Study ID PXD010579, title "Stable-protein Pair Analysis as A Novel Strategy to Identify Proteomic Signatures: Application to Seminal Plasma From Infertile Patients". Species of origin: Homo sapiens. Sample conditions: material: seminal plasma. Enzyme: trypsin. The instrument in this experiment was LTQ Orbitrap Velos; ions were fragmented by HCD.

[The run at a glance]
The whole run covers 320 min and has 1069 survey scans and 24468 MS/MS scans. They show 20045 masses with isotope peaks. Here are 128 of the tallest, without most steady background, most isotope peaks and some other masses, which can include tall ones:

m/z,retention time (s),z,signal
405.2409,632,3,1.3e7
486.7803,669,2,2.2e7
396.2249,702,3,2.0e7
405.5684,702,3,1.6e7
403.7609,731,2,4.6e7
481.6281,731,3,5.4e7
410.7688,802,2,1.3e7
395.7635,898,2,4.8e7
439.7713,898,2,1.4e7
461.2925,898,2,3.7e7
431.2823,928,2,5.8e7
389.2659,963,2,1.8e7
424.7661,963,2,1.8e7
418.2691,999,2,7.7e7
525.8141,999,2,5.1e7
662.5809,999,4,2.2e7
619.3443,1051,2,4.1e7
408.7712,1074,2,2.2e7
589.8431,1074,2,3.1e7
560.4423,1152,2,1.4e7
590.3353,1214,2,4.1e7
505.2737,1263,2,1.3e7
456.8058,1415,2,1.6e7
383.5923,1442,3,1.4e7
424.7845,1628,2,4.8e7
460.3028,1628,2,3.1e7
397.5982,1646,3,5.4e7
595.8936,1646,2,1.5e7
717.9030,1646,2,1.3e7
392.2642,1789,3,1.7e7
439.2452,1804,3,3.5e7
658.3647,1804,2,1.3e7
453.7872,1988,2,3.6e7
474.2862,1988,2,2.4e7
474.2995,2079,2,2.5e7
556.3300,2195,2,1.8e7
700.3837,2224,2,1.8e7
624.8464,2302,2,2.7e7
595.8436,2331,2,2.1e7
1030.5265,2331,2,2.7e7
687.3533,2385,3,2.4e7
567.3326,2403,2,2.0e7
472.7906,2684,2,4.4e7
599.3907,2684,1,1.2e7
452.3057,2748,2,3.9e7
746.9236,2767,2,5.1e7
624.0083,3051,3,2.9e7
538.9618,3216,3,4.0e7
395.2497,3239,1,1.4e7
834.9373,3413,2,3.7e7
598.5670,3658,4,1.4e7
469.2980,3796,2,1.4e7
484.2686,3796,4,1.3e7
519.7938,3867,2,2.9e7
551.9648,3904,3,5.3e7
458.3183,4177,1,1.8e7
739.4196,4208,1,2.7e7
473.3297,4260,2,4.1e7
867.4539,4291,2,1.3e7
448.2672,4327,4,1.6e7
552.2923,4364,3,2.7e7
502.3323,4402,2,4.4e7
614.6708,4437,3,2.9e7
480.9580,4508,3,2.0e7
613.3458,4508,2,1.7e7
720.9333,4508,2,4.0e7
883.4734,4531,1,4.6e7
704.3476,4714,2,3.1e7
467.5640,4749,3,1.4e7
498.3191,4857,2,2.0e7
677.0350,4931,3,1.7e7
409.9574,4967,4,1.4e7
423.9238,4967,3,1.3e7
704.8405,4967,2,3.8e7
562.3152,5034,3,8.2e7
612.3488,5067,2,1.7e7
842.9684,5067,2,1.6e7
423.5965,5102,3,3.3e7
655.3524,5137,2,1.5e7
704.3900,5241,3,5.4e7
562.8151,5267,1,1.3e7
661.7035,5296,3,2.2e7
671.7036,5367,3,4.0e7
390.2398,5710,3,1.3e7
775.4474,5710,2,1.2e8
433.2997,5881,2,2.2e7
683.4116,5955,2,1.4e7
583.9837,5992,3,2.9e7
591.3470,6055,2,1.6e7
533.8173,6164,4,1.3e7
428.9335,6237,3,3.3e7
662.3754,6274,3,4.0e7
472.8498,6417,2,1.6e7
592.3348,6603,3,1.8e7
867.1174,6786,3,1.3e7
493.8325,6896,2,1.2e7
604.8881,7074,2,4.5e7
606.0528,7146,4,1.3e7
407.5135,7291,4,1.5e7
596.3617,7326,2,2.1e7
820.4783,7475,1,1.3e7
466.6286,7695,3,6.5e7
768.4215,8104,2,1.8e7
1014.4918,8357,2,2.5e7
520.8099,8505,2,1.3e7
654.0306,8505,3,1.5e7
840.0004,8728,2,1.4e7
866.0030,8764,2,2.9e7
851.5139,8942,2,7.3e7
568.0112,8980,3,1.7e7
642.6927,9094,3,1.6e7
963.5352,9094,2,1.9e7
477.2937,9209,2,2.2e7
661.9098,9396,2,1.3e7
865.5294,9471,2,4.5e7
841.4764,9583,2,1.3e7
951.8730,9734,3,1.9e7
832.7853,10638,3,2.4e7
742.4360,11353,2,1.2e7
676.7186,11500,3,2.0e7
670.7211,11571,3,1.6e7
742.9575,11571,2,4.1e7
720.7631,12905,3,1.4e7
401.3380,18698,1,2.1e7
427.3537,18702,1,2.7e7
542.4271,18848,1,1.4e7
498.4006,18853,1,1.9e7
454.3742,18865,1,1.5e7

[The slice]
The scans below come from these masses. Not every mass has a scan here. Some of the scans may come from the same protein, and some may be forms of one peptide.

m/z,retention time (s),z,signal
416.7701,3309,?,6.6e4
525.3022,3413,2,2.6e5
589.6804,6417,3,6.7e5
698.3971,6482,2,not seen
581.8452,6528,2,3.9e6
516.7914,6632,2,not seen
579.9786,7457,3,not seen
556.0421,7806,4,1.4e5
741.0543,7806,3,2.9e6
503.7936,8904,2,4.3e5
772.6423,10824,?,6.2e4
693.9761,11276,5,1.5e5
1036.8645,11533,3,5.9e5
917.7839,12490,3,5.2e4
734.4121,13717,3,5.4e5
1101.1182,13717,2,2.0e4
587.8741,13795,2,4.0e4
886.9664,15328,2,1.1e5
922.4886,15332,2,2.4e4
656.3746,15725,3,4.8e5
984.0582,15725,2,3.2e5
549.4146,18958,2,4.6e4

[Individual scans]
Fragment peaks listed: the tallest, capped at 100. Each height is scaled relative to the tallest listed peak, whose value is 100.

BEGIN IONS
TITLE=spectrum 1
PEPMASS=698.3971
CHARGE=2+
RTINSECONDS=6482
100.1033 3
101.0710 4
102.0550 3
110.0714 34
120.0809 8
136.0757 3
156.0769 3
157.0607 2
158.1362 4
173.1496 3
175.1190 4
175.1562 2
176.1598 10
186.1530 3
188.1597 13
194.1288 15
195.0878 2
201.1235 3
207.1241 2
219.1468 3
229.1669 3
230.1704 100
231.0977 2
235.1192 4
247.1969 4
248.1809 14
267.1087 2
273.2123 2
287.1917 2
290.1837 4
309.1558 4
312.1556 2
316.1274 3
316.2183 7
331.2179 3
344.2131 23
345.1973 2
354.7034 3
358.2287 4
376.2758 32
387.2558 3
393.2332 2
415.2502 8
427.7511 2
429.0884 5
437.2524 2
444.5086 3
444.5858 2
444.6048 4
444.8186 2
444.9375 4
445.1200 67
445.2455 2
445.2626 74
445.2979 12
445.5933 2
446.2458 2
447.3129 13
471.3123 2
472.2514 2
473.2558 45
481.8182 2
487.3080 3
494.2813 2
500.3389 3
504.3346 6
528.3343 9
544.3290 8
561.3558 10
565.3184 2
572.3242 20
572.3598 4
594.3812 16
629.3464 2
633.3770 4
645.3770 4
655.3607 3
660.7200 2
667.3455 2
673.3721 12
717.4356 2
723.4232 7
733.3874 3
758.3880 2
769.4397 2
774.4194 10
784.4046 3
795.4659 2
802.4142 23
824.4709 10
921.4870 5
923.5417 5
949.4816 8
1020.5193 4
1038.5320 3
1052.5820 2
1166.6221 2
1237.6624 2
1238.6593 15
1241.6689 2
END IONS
Peptide call: (tmt)-NEVTEFAK(tmt)
Estimated confidence: 0.99
From: Albumin (ALB, P02768)
Fragment assignments: 230.17 whole tag; 445.26 a2; 473.26 b2; 376.28 y1; 344.21 b1; 802.41 b5; 572.32 b3; 594.38 y3; 447.31 y2; 673.37 b4; 824.47 y5; 774.42 a5; 949.48 b6; 120.08 Imm-F; 544.33 a3; 316.22 a1; 723.42 y4; 923.54 y6; 921.49 a6; 1020.52 b7; 645.38 a4; 784.40 b5-H2O; 655.36 b4-H2O; 102.06 Imm-E; 1052.58 y7

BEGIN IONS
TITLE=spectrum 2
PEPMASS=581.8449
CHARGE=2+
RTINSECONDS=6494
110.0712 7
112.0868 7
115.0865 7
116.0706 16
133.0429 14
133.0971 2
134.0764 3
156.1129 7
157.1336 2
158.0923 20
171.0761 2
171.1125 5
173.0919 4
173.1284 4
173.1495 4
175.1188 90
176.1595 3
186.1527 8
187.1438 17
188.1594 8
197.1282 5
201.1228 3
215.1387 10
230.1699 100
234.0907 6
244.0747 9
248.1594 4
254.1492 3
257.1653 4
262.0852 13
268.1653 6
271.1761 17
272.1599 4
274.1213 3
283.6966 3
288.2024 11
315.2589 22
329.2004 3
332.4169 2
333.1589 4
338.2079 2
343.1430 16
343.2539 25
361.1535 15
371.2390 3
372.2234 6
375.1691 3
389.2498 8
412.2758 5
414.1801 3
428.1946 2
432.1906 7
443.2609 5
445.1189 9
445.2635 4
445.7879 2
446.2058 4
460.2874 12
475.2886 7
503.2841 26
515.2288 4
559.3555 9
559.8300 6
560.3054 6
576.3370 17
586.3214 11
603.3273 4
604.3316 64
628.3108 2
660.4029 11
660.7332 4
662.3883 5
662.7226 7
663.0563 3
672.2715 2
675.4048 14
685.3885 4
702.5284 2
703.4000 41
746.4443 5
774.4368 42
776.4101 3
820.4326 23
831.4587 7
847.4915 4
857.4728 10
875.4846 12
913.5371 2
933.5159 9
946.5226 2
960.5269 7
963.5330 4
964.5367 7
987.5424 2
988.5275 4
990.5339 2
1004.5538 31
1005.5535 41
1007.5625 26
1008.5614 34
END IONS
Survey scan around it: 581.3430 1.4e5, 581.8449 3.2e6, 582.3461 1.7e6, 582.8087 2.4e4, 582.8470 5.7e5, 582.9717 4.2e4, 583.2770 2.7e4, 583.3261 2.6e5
Peptide call: (tmt)-LC(cam)TVATLR
Estimated confidence: 0.99
From: Albumin (ALB, P02768)
Fragment assignments: 230.17 whole tag; 175.12 y1; 604.33 b3; 774.44 b5; 703.40 b4; 503.28 b2; 343.25 b1; 820.43 y7; 315.26 a1; 158.09 y1-NH3; 271.18 y2-NH3; 187.14 int. TL-CO; 576.34 a3; 343.14 int. C(cam)TV-H2O; 361.15 int. C(cam)TV; 133.04 Imm-C(cam); 675.40 a4; 262.09 int. C(cam)T; 875.48 b6; 460.29 y4; 288.20 y2; 586.32 b3-H2O; 660.40 y6; 857.47 b6-H2O; 215.14 int. TL; 244.07 int. C(cam)T-H2O; 559.36 y5; 389.25 y3; 432.19 int. C(cam)TVA; 112.09 Imm-R-NH3; 475.29 a2; 372.22 y3-NH3; 234.09 int. C(cam)T-CO; 443.26 y4-NH3; 746.44 a5; 197.13 int. TL-H2O; 171.11 int. VA; 685.39 b4-H2O; 847.49 a6; 272.16 int. TVA; 173.09 int. AT; 173.13 int. TV-CO; 254.15 int. TVA-H2O; 201.12 int. TV; 371.24 y3-H2O

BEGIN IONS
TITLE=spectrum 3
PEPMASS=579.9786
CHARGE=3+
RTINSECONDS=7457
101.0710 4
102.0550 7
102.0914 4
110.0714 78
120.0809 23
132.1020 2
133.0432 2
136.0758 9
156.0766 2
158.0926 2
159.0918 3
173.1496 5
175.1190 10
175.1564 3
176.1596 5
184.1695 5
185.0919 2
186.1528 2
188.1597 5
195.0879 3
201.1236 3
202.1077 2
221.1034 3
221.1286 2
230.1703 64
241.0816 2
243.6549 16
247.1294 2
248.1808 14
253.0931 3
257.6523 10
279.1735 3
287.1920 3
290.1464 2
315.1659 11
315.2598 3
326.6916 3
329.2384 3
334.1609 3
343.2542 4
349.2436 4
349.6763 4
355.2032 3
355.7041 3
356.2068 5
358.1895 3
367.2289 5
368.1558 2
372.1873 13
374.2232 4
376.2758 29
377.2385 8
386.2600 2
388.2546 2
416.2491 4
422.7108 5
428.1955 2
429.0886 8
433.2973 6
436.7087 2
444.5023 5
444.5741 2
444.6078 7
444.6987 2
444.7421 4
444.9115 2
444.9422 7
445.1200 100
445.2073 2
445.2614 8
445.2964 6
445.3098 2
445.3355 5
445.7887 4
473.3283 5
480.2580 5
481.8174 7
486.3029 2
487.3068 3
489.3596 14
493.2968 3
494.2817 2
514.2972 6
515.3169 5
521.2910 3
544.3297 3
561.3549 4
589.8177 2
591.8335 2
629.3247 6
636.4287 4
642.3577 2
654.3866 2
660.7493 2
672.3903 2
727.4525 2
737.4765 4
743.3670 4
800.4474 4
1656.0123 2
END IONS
Peptide call: (tmt)-FHDNEETFLK(tmt)
Estimated confidence: 0.99
From: Albumin (ALB, P02768)
Fragment assignments: 110.07 Imm-H; 230.17 whole tag; 376.28 y1; 120.08 Imm-F; 489.36 y2; 372.19 b4(2+); 315.17 b3(2+); 257.65 b2(2+); 377.24 b1; 102.06 Imm-E; 514.30 b2; 629.32 b3; 636.43 y3; 743.37 b4; 349.24 a1; 737.48 y4; 436.71 b5(2+); 428.20 b5-NH3(2+); 486.30 a2

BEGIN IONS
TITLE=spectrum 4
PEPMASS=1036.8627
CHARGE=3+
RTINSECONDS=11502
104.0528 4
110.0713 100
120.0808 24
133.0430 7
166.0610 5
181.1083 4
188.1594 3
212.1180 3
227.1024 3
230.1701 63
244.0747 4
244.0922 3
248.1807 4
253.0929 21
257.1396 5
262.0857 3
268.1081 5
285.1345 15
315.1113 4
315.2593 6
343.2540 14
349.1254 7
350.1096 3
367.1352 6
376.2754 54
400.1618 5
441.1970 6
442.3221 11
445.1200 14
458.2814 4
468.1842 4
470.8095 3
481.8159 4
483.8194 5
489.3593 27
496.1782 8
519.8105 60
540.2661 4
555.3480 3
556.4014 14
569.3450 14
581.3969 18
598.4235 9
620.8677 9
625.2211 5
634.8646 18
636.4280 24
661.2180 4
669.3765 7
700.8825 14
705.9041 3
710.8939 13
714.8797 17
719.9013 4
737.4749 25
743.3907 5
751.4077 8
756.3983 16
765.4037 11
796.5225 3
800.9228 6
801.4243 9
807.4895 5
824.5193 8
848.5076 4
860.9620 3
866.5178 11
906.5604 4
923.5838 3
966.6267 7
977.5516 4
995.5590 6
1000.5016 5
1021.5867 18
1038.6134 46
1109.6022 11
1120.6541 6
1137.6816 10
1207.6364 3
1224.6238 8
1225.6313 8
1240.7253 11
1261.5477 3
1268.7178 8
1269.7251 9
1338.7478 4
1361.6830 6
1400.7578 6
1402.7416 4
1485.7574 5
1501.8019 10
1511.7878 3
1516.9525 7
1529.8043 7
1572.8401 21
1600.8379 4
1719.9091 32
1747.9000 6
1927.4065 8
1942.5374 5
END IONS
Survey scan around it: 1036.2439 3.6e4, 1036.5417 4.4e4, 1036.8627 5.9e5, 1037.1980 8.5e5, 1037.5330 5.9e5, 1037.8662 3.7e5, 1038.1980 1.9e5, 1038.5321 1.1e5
Relative to scan 3, the neutral mass is about 1370.65 Da heavier. Shared peaks include scan 3's y1, y2, y3 and y4. Shifted by that mass, divided by the ion's charge: scan 3's b1 to 1747.90 (b13 here), b3(2+) to 1000.50 (b15(2+) here).
Peptide call: (tmt)-LVRPEVDVMC(cam)TAFHDNEETFLK(tmt)
Estimated confidence: 0.90
From: Albumin (ALB, P02768)
Fragment assignments: 110.07 Imm-H; 230.17 whole tag; 519.81 b7(2+); 376.28 y1; 1038.61 b7; 1719.91 a13; 489.36 y2; 737.47 y4; 120.08 Imm-F; 636.43 y3; 253.09 int. HD; 1572.84 a12; 634.86 b9(2+); 581.40 b3-NH3; 1021.59 b7-NH3; 714.88 b10(2+); 756.40 b11-H2O(2+); 285.13 int. FH; 569.35 b8(2+); 343.25 b1; 442.32 b2; 1240.73 a9; 765.40 b11(2+); 1109.60 y7; 866.52 y5; 1501.80 a11; 1137.68 b8; 1269.73 b9 13C; 598.42 b3; 801.42 b12(2+) 13C; 496.18 int. HDNE; 1225.63 y8 13C; 1224.62 y8; 1268.72 b9; 824.52 b5; 133.04 Imm-C(cam); 1529.80 b11; 800.92 b12(2+); 1747.90 b13; 441.20 int. PEVD; 995.56 y6; 367.14 int. HDN; 1120.65 b8-NH3; 315.26 a1; 1361.68 y9; 1000.50 b15(2+); 257.14 int. FH-CO; 400.16 int. FHD; 807.49 b5-NH3; 848.51 y5-H2O; 906.56 b6-NH3; 104.05 Imm-M; 977.55 y6-H2O; 1600.84 b12; 244.07 int. C(cam)T-H2O; 540.27 int. PEVDV; 796.52 a5; 1511.79 b11-H2O; 262.09 int. C(cam)T; 923.58 b6; 244.09 int. NE; 227.10 int. PE

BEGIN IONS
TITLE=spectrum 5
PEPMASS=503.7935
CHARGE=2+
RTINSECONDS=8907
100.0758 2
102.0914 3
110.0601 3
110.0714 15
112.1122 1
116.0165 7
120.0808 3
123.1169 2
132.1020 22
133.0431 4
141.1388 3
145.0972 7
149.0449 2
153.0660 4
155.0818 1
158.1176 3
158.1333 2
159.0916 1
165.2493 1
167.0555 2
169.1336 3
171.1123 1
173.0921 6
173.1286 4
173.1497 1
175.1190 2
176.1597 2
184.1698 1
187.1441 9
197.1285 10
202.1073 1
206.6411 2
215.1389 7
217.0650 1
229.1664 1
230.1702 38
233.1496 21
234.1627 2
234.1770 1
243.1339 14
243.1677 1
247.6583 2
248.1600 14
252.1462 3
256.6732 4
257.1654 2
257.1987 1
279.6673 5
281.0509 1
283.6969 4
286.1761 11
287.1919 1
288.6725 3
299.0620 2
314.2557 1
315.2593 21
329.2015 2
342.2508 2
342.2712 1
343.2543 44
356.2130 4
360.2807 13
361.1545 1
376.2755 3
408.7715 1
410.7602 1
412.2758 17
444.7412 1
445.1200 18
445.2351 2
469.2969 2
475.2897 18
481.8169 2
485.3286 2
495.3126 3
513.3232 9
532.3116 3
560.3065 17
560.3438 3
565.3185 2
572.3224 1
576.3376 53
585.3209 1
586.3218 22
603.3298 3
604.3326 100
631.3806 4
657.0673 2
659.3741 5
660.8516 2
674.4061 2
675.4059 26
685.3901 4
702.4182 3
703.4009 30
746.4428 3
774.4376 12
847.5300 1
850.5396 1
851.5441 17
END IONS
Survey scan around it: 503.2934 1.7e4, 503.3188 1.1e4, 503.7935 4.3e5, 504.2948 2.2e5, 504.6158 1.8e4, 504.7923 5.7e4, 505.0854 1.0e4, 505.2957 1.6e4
Against scan 2, this peptide measures about 156.10 Da lighter. Recurring here: that scan's b1, b3, b4 and b5. Moved by the same mass: that scan's y2 to 132.10 (y1 here), y3 to 233.15 (y2 here).
Peptide call: (tmt)-LC(cam)TVATL
Estimated confidence: 0.95
From: Albumin (ALB, P02768)
Fragment assignments: 604.33 b3; 576.34 a3; 343.25 b1; 230.17 whole tag; 703.40 b4; 675.41 a4; 586.32 b3-H2O; 132.10 y1; 315.26 a1; 233.15 y2; 475.29 a2; 774.44 b5; 286.18 y3-H2O; 215.14 y2-H2O; 145.10 int. AT-CO; 173.09 int. AT; 685.39 b4-H2O; 133.04 Imm-C(cam); 746.44 a5; 171.11 int. VA; 155.08 int. AT-H2O; 361.15 int. C(cam)TV

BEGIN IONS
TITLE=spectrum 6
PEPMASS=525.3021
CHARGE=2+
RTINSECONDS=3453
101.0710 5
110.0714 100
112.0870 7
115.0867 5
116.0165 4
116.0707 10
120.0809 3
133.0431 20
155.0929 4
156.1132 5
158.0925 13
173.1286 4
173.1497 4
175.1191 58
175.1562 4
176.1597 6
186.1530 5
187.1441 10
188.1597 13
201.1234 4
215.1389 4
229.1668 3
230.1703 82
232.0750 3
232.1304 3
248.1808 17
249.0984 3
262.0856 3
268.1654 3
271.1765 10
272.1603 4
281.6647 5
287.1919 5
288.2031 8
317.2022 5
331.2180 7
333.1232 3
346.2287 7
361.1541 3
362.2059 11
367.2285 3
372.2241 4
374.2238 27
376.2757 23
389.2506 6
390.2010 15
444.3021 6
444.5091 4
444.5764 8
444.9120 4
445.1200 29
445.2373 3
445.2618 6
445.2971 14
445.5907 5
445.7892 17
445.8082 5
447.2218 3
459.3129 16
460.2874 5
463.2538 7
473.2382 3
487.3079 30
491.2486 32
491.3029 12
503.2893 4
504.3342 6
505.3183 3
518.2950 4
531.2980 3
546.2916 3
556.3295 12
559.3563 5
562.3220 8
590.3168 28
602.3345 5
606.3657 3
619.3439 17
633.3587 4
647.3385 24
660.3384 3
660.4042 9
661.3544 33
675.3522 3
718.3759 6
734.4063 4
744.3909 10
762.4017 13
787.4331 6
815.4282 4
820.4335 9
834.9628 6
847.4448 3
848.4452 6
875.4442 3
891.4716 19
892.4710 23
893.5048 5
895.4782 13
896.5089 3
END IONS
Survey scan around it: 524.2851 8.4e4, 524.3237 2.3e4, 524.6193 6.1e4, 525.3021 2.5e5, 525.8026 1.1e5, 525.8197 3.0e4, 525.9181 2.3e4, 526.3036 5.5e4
Against scan 2, this peptide measures about 113.09 Da lighter. The peaks in common include scan 2's y1, y2, y3, y4, y5 and y6. Shifted by that mass: that scan's b2 to 390.20 (b1 here), b3 to 491.25 (b2 here), b4 to 590.32 (b3 here), b5 to 661.35 (b4 here), b6 to 762.40 (b5 here).
Peptide call: (tmt)-C(cam)TVATLR
Estimated confidence: 0.99
From: Albumin (ALB, P02768)
Fragment assignments: 230.17 whole tag; 175.12 y1; 661.35 b4; 491.25 b2; 590.32 b3; 133.04 Imm-C(cam); 390.20 b1; 762.40 b5; 158.09 y1-NH3; 362.21 a1; 271.18 y2-NH3; 744.39 b5-H2O; 660.40 y6; 288.20 y2; 562.32 a3; 112.09 Imm-R-NH3; 463.25 a2; 389.25 y3; 559.36 y5; 460.29 y4; 734.41 a5; 272.16 int. TVA; 633.36 a4; 372.22 y3-NH3; 473.24 b2-H2O

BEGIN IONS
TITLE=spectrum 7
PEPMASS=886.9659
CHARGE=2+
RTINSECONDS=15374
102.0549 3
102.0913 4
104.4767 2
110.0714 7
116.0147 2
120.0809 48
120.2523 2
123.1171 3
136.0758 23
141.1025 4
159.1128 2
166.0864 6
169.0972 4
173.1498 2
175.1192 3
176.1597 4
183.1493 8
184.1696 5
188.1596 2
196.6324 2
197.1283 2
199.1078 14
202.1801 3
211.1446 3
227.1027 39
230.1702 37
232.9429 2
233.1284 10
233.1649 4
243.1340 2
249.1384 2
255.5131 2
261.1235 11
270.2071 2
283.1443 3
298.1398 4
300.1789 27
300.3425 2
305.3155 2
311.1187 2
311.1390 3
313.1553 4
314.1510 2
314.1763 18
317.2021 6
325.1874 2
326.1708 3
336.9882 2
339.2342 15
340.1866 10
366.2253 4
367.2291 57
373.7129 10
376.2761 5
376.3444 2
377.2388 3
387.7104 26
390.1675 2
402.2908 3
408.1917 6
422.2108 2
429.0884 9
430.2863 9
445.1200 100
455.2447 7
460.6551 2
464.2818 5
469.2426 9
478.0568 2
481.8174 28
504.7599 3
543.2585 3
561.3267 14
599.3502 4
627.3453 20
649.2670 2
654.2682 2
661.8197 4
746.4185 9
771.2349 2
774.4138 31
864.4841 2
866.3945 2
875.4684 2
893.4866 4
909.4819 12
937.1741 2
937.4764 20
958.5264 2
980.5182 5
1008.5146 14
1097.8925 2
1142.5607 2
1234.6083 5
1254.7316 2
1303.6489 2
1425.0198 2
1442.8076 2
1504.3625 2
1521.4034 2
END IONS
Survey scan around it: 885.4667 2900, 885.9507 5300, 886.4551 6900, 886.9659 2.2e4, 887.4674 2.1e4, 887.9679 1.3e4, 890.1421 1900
Peptide call: (tmt)-HPYFYAPELLFF
Estimated confidence: 0.99
From: Albumin (ALB, P02768)
Fragment assignments: 367.23 b1; 120.08 Imm-F; 230.17 whole tag; 774.41 b4; 136.08 Imm-Y; 627.35 b3; 937.48 b5; 339.23 a1; 1008.51 b6; 909.48 a5; 340.19 int. PEL; 746.42 a4; 110.07 Imm-H; 408.19 int. PYF; 166.09 y1; 980.52 a6; 464.28 b2; 1234.61 b8; 298.14 int. APE; 599.35 a3; 313.16 y2; 102.05 Imm-E; 504.76 b6(2+)

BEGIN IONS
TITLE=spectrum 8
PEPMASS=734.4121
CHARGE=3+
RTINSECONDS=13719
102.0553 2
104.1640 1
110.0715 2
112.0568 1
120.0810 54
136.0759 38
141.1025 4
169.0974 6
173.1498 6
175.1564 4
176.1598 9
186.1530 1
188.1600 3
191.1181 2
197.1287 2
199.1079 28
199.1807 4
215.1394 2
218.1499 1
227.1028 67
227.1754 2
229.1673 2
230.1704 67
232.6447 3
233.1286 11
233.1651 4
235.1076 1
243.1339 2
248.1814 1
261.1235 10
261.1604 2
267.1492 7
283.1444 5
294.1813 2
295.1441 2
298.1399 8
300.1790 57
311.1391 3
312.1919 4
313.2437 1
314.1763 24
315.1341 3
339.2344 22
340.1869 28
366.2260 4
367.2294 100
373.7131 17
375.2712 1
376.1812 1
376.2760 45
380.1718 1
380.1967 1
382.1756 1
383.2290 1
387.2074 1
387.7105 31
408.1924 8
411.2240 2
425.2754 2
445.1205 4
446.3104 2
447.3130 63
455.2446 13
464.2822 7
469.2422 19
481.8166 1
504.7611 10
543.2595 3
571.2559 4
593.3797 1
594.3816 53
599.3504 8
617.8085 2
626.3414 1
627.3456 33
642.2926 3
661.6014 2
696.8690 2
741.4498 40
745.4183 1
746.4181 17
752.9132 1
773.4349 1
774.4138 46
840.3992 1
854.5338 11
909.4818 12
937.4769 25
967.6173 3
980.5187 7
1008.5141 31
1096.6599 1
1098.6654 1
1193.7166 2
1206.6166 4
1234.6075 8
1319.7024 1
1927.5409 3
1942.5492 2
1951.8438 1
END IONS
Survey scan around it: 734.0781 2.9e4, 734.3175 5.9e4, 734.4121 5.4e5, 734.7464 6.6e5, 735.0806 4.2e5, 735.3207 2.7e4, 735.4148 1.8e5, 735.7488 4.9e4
Relative to scan 7, this peptide measures about 428.30 Da heavier. The peaks in common include scan 7's b1, b2, b3, b4, b5, b6, b6(2+) and b8. Moved by the same mass: scan 7's y1 to 594.38 (y3 here), y2 to 741.45 (y4 here).
Peptide call: (tmt)-HPYFYAPELLFFAK(tmt)
Estimated confidence: 0.99
From: Albumin (ALB, P02768)
Fragment assignments: 367.23 b1; 227.10 int. PE; 230.17 whole tag; 447.31 y2; 120.08 Imm-F; 594.38 y3; 774.41 b4; 376.28 y1; 741.45 y4; 136.08 Imm-Y; 627.35 b3; 387.71 b4(2+); 1008.51 b6; 340.19 int. PEL; 199.11 int. PE-CO; 937.48 b5; 314.18 b3(2+); 339.23 a1; 469.24 b5(2+); 746.42 a4; 909.48 y13-NH3(2+); 854.53 y5; 233.13 int. PY-CO; 261.12 int. PY; 504.76 b6(2+); 408.19 int. PYF; 298.14 int. APE; 599.35 a3; 1234.61 b8; 980.52 a6; 267.15 int. FF-CO; 464.28 b2; 169.10 int. AP; 283.14 int. YF-CO; 199.18 int. LL-CO; 141.10 int. AP-CO; 571.26 int. PYFY; 233.17 int. LF-CO; 1206.62 a8; 642.29 int. PYFYA; 311.14 int. YF; 232.64 b2(2+); 967.62 y6; 215.14 int. EL-CO; 617.81 b8(2+); 243.13 int. EL; 1193.72 y8; 261.16 int. LF; 110.07 Imm-H; 227.18 int. LL; 411.22 int. APEL; 102.06 Imm-E; 295.14 int. FF; 382.18 int. FYA; 1096.66 y7; 235.11 int. YA

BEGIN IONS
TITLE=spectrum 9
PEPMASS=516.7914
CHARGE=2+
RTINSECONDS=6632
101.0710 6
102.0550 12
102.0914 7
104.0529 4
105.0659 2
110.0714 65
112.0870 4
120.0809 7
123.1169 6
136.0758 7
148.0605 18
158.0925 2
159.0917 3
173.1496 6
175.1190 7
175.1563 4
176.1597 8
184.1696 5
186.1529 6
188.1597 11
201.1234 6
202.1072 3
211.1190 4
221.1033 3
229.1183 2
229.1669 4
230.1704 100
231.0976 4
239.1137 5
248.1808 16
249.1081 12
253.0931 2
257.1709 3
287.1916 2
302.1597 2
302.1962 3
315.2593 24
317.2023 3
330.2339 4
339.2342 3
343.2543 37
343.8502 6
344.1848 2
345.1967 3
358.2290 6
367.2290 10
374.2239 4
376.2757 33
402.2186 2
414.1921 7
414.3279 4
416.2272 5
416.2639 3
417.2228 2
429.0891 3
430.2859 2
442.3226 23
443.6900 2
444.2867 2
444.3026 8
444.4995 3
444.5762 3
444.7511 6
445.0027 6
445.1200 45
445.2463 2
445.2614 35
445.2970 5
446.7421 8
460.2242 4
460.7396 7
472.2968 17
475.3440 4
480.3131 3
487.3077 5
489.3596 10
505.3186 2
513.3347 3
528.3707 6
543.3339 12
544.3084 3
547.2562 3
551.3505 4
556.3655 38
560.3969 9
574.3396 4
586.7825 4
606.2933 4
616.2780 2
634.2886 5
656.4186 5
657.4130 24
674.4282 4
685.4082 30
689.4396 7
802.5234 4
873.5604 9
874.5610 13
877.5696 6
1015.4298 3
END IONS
Peptide call: (tmt)-LVNEVTE
Estimated confidence: 0.98
From: Albumin (ALB, P02768)
Fragment assignments: 230.17 whole tag; 556.37 b3; 343.25 b1; 685.41 b4; 657.41 a4; 315.26 a1; 442.32 b2; 148.06 y1; 249.11 y2; 102.06 Imm-E; 528.37 a3; 414.33 a2; 231.10 y2-H2O

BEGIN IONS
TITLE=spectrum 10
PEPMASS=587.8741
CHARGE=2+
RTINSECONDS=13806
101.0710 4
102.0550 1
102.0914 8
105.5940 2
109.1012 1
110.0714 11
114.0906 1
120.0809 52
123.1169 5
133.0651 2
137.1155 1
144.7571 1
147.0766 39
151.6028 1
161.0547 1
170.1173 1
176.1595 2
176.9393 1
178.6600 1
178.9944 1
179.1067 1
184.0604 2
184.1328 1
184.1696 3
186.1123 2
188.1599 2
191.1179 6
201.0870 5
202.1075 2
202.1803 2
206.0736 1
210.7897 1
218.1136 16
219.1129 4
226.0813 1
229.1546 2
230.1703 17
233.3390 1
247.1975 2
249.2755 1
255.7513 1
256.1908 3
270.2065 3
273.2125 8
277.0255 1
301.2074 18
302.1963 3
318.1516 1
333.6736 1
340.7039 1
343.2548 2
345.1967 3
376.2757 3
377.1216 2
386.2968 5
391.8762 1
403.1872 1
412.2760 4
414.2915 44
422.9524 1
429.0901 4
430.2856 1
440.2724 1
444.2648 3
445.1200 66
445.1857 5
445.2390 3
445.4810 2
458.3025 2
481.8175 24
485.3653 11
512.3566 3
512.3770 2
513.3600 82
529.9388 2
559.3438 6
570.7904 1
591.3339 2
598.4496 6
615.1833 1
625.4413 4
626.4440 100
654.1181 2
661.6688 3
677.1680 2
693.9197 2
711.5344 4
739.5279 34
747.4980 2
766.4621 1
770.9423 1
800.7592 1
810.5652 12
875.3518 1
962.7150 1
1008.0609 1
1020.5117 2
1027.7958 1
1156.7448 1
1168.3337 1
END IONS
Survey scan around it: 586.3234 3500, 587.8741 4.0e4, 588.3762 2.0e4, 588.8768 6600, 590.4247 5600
Peptide call: (tmt)-ALVLIAFAQ
Estimated confidence: 0.99
From: Albumin (ALB, P02768)
Fragment assignments: 626.44 b4; 513.36 b3; 120.08 Imm-F; 414.29 b2; 147.08 y1; 739.53 b5; 301.21 b1; 230.17 whole tag; 218.11 y2; 810.57 b6; 485.37 a3; 273.21 a1; 191.12 int. AF-CO; 598.45 a4; 386.30 a2; 201.09 y2-NH3; 219.11 int. AF; 711.53 a5; 101.07 Imm-Q

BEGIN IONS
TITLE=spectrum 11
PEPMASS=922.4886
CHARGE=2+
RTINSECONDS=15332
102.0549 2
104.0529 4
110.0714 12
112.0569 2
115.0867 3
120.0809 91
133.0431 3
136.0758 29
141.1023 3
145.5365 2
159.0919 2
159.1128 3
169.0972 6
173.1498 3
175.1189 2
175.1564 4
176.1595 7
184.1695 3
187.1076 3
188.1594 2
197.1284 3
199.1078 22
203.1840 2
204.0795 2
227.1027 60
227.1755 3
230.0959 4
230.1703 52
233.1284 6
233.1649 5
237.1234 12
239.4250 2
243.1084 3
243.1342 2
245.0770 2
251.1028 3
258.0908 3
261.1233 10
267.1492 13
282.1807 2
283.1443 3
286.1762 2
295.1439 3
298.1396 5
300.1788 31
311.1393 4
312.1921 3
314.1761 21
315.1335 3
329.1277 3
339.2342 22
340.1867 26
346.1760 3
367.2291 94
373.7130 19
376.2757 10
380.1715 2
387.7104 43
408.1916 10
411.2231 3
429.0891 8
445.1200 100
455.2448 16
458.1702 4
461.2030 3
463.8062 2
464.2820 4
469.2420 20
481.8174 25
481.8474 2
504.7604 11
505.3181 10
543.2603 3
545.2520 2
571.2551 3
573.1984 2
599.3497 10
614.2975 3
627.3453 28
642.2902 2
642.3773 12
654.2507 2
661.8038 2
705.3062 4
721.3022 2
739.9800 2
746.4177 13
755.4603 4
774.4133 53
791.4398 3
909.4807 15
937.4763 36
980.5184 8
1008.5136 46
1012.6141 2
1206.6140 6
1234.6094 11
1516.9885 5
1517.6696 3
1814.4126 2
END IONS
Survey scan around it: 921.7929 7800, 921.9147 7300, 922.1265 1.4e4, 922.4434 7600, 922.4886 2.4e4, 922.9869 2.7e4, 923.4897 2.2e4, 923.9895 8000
Relative to scan 7, this peptide measures about 71.05 Da heavier. The peaks in common include scan 7's b1, b2, b3, b4, b5, b6, b6(2+) and b8.
Peptide call: (tmt)-HPYFYAPELLFFA
Estimated confidence: 0.99
From: Albumin (ALB, P02768)
Fragment assignments: 367.23 b1; 120.08 Imm-F; 774.41 b4; 230.17 whole tag; 1008.51 b6; 937.48 b5; 136.08 Imm-Y; 627.35 b3; 340.19 int. PEL; 339.23 a1; 909.48 a5; 746.42 a4; 237.12 y2; 110.07 Imm-H; 1234.61 b8; 504.76 b6(2+); 599.35 a3; 408.19 int. PYF; 980.52 a6; 1206.61 a8; 298.14 int. APE; 464.28 b2; 571.26 int. PYFY; 461.20 int. YAPE; 411.22 int. APEL; 102.05 Imm-E; 642.29 int. PYFYA

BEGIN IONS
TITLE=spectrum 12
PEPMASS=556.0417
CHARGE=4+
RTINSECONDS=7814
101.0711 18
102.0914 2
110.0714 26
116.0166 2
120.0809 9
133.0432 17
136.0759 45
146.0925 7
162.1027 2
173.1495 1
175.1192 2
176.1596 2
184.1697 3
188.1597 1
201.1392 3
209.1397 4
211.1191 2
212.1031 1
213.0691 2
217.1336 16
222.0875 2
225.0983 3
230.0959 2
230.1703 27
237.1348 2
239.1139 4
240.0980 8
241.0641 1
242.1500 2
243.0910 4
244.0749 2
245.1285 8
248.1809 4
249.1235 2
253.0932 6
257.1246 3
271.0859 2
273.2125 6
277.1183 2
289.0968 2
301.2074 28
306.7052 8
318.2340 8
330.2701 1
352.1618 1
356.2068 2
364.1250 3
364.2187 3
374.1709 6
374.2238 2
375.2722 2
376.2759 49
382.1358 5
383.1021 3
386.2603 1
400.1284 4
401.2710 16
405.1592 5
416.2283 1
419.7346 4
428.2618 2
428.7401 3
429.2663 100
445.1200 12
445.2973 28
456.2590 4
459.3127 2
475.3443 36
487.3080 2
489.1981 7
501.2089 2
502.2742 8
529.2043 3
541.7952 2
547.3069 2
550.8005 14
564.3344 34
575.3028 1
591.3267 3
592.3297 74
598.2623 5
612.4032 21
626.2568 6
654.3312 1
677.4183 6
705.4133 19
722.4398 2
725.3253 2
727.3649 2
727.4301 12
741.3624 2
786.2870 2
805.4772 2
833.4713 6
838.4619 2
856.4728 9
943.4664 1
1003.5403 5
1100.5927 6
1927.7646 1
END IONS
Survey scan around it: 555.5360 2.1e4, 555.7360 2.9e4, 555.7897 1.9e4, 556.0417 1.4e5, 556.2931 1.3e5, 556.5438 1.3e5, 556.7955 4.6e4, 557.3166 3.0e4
Peptide call: (tmt)-AQYLQQC(cam)PFEDHVK(tmt)
Estimated confidence: 0.99
From: Albumin (ALB, P02768)
Fragment assignments: 429.27 b2; 592.33 b3; 376.28 y1; 136.08 Imm-Y; 475.34 y2; 564.33 a3; 301.21 b1; 230.17 whole tag; 110.07 Imm-H; 612.40 y3; 705.41 b4; 101.07 Imm-Q; 133.04 Imm-C(cam); 217.13 int. PF-CO; 401.27 a2; 550.80 y7(2+); 727.43 y4; 856.47 y5; 120.08 Imm-F; 306.71 y3(2+); 245.13 int. PF; 502.27 y6(2+); 489.20 int. PFED; 253.09 int. DH; 626.26 int. PFEDH; 833.47 b5; 273.21 a1; 1100.59 y7; 374.17 int. PFE; 677.42 a4; 382.14 int. EDH; 405.16 int. C(cam)PF; 1003.54 y6; 419.73 y5-H2O(2+); 209.14 int. HV-CO; 364.13 int. EDH-H2O; 364.22 y4(2+); 225.10 int. DH-CO; 257.12 int. QQ; 529.20 int. FEDH; 428.74 y5(2+); 237.13 int. HV; 838.46 y5-H2O; 541.80 y7-H2O(2+); 289.10 int. QC(cam); 725.33 int. PFEDHV; 242.15 int. LQ; 277.12 int. FE; 805.48 a5; 249.12 int. FE-CO; 352.16 int. DHV; 575.30 b3-NH3

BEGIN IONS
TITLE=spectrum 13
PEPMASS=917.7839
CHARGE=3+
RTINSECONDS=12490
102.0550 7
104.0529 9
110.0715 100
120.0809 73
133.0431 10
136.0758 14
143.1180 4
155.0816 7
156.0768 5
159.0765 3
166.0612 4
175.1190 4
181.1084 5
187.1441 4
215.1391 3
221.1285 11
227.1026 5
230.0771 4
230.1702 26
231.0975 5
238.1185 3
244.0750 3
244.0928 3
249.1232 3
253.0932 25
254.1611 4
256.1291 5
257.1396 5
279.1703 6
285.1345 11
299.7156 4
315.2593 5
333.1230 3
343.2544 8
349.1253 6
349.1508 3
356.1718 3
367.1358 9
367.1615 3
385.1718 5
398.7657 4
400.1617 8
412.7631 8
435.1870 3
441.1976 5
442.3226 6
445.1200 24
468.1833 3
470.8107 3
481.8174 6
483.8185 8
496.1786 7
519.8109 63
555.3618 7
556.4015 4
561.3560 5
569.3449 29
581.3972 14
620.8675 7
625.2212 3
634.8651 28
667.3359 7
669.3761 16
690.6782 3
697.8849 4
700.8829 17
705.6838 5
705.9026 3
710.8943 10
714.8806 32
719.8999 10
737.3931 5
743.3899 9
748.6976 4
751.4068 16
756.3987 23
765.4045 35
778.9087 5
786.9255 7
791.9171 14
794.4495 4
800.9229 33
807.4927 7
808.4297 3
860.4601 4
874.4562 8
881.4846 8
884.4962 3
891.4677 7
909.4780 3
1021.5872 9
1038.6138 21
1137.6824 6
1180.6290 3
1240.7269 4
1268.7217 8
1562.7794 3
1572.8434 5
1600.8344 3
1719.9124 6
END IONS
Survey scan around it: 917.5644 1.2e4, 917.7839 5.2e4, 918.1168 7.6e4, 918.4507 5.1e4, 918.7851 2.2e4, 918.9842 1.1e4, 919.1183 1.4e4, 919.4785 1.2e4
Relative to scan 4, this peptide measures about 357.24 Da lighter. Recurring here: scan 4's b8, b8(2+), b9, b9(2+), b10(2+), b11(2+), b12 and b12(2+).
Peptide call: (tmt)-LVRPEVDVMC(cam)TAFHDNEETFL
Estimated confidence: 0.99
From: Albumin (ALB, P02768)
Fragment assignments: 110.07 Imm-H; 120.08 Imm-F; 519.81 b7(2+); 765.40 b11(2+); 800.92 b12(2+); 714.88 b10(2+); 569.34 b8(2+); 634.87 b9(2+); 230.17 whole tag; 253.09 int. HD; 756.40 b11-H2O(2+); 1038.61 b7; 581.40 b3-NH3; 791.92 b12-H2O(2+); 221.13 int. TF-CO; 285.13 int. FH; 133.04 Imm-C(cam); 367.14 int. HDN; 104.05 Imm-M; 1021.59 b7-NH3; 412.76 b5(2+); 343.25 b1; 874.46 b13(2+); 1268.72 b9; 400.16 int. FHD; 102.06 Imm-E; 807.49 b5-NH3; 496.18 int. HDNE; 442.32 b2; 1137.68 b8; 279.17 y2; 257.14 int. FH-CO; 231.10 int. ET; 441.20 int. PEVD; 1572.84 a12; 227.10 int. PE; 315.26 a1; 230.08 int. DN; 254.16 int. RP; 1240.73 a9; 299.72 b3(2+); 249.12 int. TF; 244.09 int. NE; 356.17 int. AFH; 333.12 int. C(cam)TA; 1600.83 b12

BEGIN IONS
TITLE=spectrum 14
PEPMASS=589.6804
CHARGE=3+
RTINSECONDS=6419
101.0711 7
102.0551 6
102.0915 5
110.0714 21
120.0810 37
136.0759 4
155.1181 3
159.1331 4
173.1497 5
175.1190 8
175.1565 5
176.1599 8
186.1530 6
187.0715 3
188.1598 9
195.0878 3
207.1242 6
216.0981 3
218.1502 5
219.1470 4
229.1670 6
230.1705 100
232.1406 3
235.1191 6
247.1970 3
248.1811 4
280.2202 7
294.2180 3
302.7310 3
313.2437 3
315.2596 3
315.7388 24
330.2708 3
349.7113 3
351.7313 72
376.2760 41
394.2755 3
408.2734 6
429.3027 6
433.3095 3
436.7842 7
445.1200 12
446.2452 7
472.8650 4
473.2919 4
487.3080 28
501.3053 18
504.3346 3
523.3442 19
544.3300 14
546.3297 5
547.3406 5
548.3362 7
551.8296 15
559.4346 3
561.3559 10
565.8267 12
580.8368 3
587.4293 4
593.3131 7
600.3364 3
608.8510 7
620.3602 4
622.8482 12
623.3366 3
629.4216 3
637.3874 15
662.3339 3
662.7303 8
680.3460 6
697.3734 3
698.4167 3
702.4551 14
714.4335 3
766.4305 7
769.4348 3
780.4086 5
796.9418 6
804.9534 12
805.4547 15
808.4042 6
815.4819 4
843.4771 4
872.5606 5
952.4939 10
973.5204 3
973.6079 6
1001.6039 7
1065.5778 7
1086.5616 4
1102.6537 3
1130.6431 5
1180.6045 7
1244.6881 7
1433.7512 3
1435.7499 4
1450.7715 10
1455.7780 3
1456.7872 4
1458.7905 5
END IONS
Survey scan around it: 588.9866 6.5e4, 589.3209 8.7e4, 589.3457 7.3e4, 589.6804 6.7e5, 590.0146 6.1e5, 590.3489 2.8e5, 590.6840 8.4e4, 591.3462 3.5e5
Peptide call: (tmt)-K(tmt)DLGEENFK(tmt)
Estimated confidence: 0.99
From: Albumin (ALB, P02768)
Fragment assignments: 230.17 whole tag; 351.73 b2(2+); 376.28 y1; 120.08 Imm-F; 523.34 y2; 501.31 b5(2+); 637.39 y3; 702.46 b2; 565.83 b6(2+); 622.85 b7(2+); 952.49 y6; 1244.69 b7; 766.43 y4; 1001.60 b5; 436.78 b4(2+); 1180.60 y8; 1065.58 y7; 102.06 Imm-E; 408.27 b3(2+); 973.61 a5; 1130.64 b6; 872.56 b4; 587.43 b1; 620.36 y3-NH3; 1102.65 a6; 559.43 a1; 294.22 b1(2+)

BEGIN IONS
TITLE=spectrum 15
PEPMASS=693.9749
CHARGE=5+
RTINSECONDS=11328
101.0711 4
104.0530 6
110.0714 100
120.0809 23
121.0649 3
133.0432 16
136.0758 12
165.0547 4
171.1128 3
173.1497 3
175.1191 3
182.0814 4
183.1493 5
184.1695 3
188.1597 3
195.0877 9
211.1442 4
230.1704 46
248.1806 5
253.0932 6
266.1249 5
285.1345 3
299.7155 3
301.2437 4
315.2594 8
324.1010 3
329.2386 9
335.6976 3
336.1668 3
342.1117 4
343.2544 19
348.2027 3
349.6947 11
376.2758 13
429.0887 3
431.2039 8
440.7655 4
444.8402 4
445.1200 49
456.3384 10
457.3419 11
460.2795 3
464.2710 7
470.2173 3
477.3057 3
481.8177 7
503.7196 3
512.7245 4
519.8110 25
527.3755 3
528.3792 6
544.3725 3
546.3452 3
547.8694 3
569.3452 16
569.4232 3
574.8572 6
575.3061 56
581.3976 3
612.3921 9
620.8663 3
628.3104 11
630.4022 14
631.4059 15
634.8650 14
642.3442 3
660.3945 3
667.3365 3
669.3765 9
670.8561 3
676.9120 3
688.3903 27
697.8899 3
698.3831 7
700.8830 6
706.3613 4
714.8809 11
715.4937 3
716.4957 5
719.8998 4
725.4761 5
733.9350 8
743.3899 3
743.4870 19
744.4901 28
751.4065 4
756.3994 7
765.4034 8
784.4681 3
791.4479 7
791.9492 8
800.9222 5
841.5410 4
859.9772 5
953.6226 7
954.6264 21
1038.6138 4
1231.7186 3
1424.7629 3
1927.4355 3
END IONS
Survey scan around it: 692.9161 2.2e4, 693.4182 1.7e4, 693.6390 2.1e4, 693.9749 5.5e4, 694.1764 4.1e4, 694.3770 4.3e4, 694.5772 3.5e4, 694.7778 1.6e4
Relative to scan 4, the neutral mass is about 357.27 Da heavier. Shared peaks include that scan's b7, b7(2+), b8(2+), b9(2+), b10(2+), b11(2+), b12(2+) and y1.
Peptide call: (tmt)-LVRPEVDVMC(cam)TAFHDNEETFLK(tmt)K(tmt)
Estimated confidence: 0.99
From: Albumin (ALB, P02768)
Fragment assignments: 110.07 Imm-H; 230.17 whole tag; 519.81 b7(2+); 120.08 Imm-F; 343.25 b1; 569.35 b8(2+); 133.04 Imm-C(cam); 634.87 b9(2+); 376.28 y1; 714.88 b10(2+); 612.39 y6(2+); 791.95 y9(2+) 13C; 315.26 a1; 765.40 b11(2+); 733.94 y8(2+); 791.45 y9(2+); 756.40 b11-H2O(2+); 104.05 Imm-M; 800.92 b12(2+); 859.98 y10(2+); 1038.61 b7; 706.36 b10-NH3(2+); 676.91 y7(2+); 547.87 y5(2+); 667.34 b15(3+); 581.40 b3-NH3; 299.72 b3(2+)

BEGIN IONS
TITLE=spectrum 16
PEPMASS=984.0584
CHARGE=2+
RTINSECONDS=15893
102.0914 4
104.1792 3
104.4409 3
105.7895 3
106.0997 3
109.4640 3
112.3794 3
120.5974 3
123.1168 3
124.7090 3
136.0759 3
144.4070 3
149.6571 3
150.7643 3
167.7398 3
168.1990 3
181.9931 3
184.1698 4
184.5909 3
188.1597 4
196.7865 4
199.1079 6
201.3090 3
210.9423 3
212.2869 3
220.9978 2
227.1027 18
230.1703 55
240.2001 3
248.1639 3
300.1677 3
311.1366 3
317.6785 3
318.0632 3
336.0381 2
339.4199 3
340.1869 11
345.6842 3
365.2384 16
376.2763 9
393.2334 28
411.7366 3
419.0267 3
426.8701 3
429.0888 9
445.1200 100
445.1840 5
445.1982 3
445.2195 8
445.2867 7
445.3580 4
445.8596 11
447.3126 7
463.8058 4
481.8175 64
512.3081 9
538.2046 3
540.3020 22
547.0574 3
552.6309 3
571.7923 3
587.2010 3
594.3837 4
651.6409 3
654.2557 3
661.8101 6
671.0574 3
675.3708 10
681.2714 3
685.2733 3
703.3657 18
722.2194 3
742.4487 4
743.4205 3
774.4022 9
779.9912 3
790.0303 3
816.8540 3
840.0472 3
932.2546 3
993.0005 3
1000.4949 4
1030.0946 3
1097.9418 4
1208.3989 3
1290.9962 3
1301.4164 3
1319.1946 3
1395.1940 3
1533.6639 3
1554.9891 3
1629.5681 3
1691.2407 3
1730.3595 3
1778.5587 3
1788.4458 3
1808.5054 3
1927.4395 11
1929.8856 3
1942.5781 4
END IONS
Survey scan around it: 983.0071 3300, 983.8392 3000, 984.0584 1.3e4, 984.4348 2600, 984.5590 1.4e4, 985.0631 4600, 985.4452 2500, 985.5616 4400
Against scan 8, the neutral mass is about 234.11 Da lighter. Recurring here: that scan's y1, y2 and y3. Shifted by that mass: scan 8's b3 to 393.23 (b1 here), b4 to 540.30 (b2 here), b5 to 703.37 (b3 here), b6 to 774.40 (b4 here), b8 to 1000.49 (b6 here).
Peptide call: (tmt)-YFYAPELLFFAK(tmt)
Estimated confidence: 0.99
From: Albumin (ALB, P02768)
Fragment assignments: 230.17 whole tag; 393.23 b1; 540.30 b2; 703.37 b3; 365.24 a1; 340.19 int. PEL; 675.37 a3; 376.28 y1; 774.40 b4; 512.31 a2; 447.31 y2; 594.38 y3; 1000.49 b6; 136.08 Imm-Y

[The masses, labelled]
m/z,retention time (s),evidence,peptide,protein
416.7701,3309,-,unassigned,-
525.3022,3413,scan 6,(tmt)-C(cam)TVATLR,ALB
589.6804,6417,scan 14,(tmt)-K(tmt)DLGEENFK(tmt),ALB
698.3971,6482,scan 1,(tmt)-NEVTEFAK(tmt),ALB
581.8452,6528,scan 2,(tmt)-LC(cam)TVATLR,ALB
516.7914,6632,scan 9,(tmt)-LVNEVTE,ALB
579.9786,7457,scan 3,(tmt)-FHDNEETFLK(tmt),ALB
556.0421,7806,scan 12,(tmt)-AQYLQQC(cam)PFEDHVK(tmt),ALB
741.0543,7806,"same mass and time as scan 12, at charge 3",(tmt)-AQYLQQC(cam)PFEDHVK(tmt),ALB
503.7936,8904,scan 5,(tmt)-LC(cam)TVATL,ALB
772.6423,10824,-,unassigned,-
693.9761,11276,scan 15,(tmt)-LVRPEVDVMC(cam)TAFHDNEETFLK(tmt)K(tmt),ALB
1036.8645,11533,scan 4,(tmt)-LVRPEVDVMC(cam)TAFHDNEETFLK(tmt),ALB
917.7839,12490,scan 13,(tmt)-LVRPEVDVMC(cam)TAFHDNEETFL,ALB
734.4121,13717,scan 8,(tmt)-HPYFYAPELLFFAK(tmt),ALB
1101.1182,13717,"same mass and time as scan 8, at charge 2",(tmt)-HPYFYAPELLFFAK(tmt),ALB
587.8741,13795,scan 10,(tmt)-ALVLIAFAQ,ALB
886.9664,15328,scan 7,(tmt)-HPYFYAPELLFF,ALB
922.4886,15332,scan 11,(tmt)-HPYFYAPELLFFA,ALB
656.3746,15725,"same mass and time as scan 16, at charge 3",(tmt)-YFYAPELLFFAK(tmt),ALB
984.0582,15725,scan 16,(tmt)-YFYAPELLFFAK(tmt),ALB
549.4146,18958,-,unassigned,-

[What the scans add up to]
- Scans 1, 2, 3, 4, 5, 6, 7, 8, 9, 10, 11, 12, 13, 14, 15 and 16: 16 peptides of Albumin (ALB, P02768). These scans cover residues 36-75, 98-105, 139-161 and 170-183 of its 609 residues.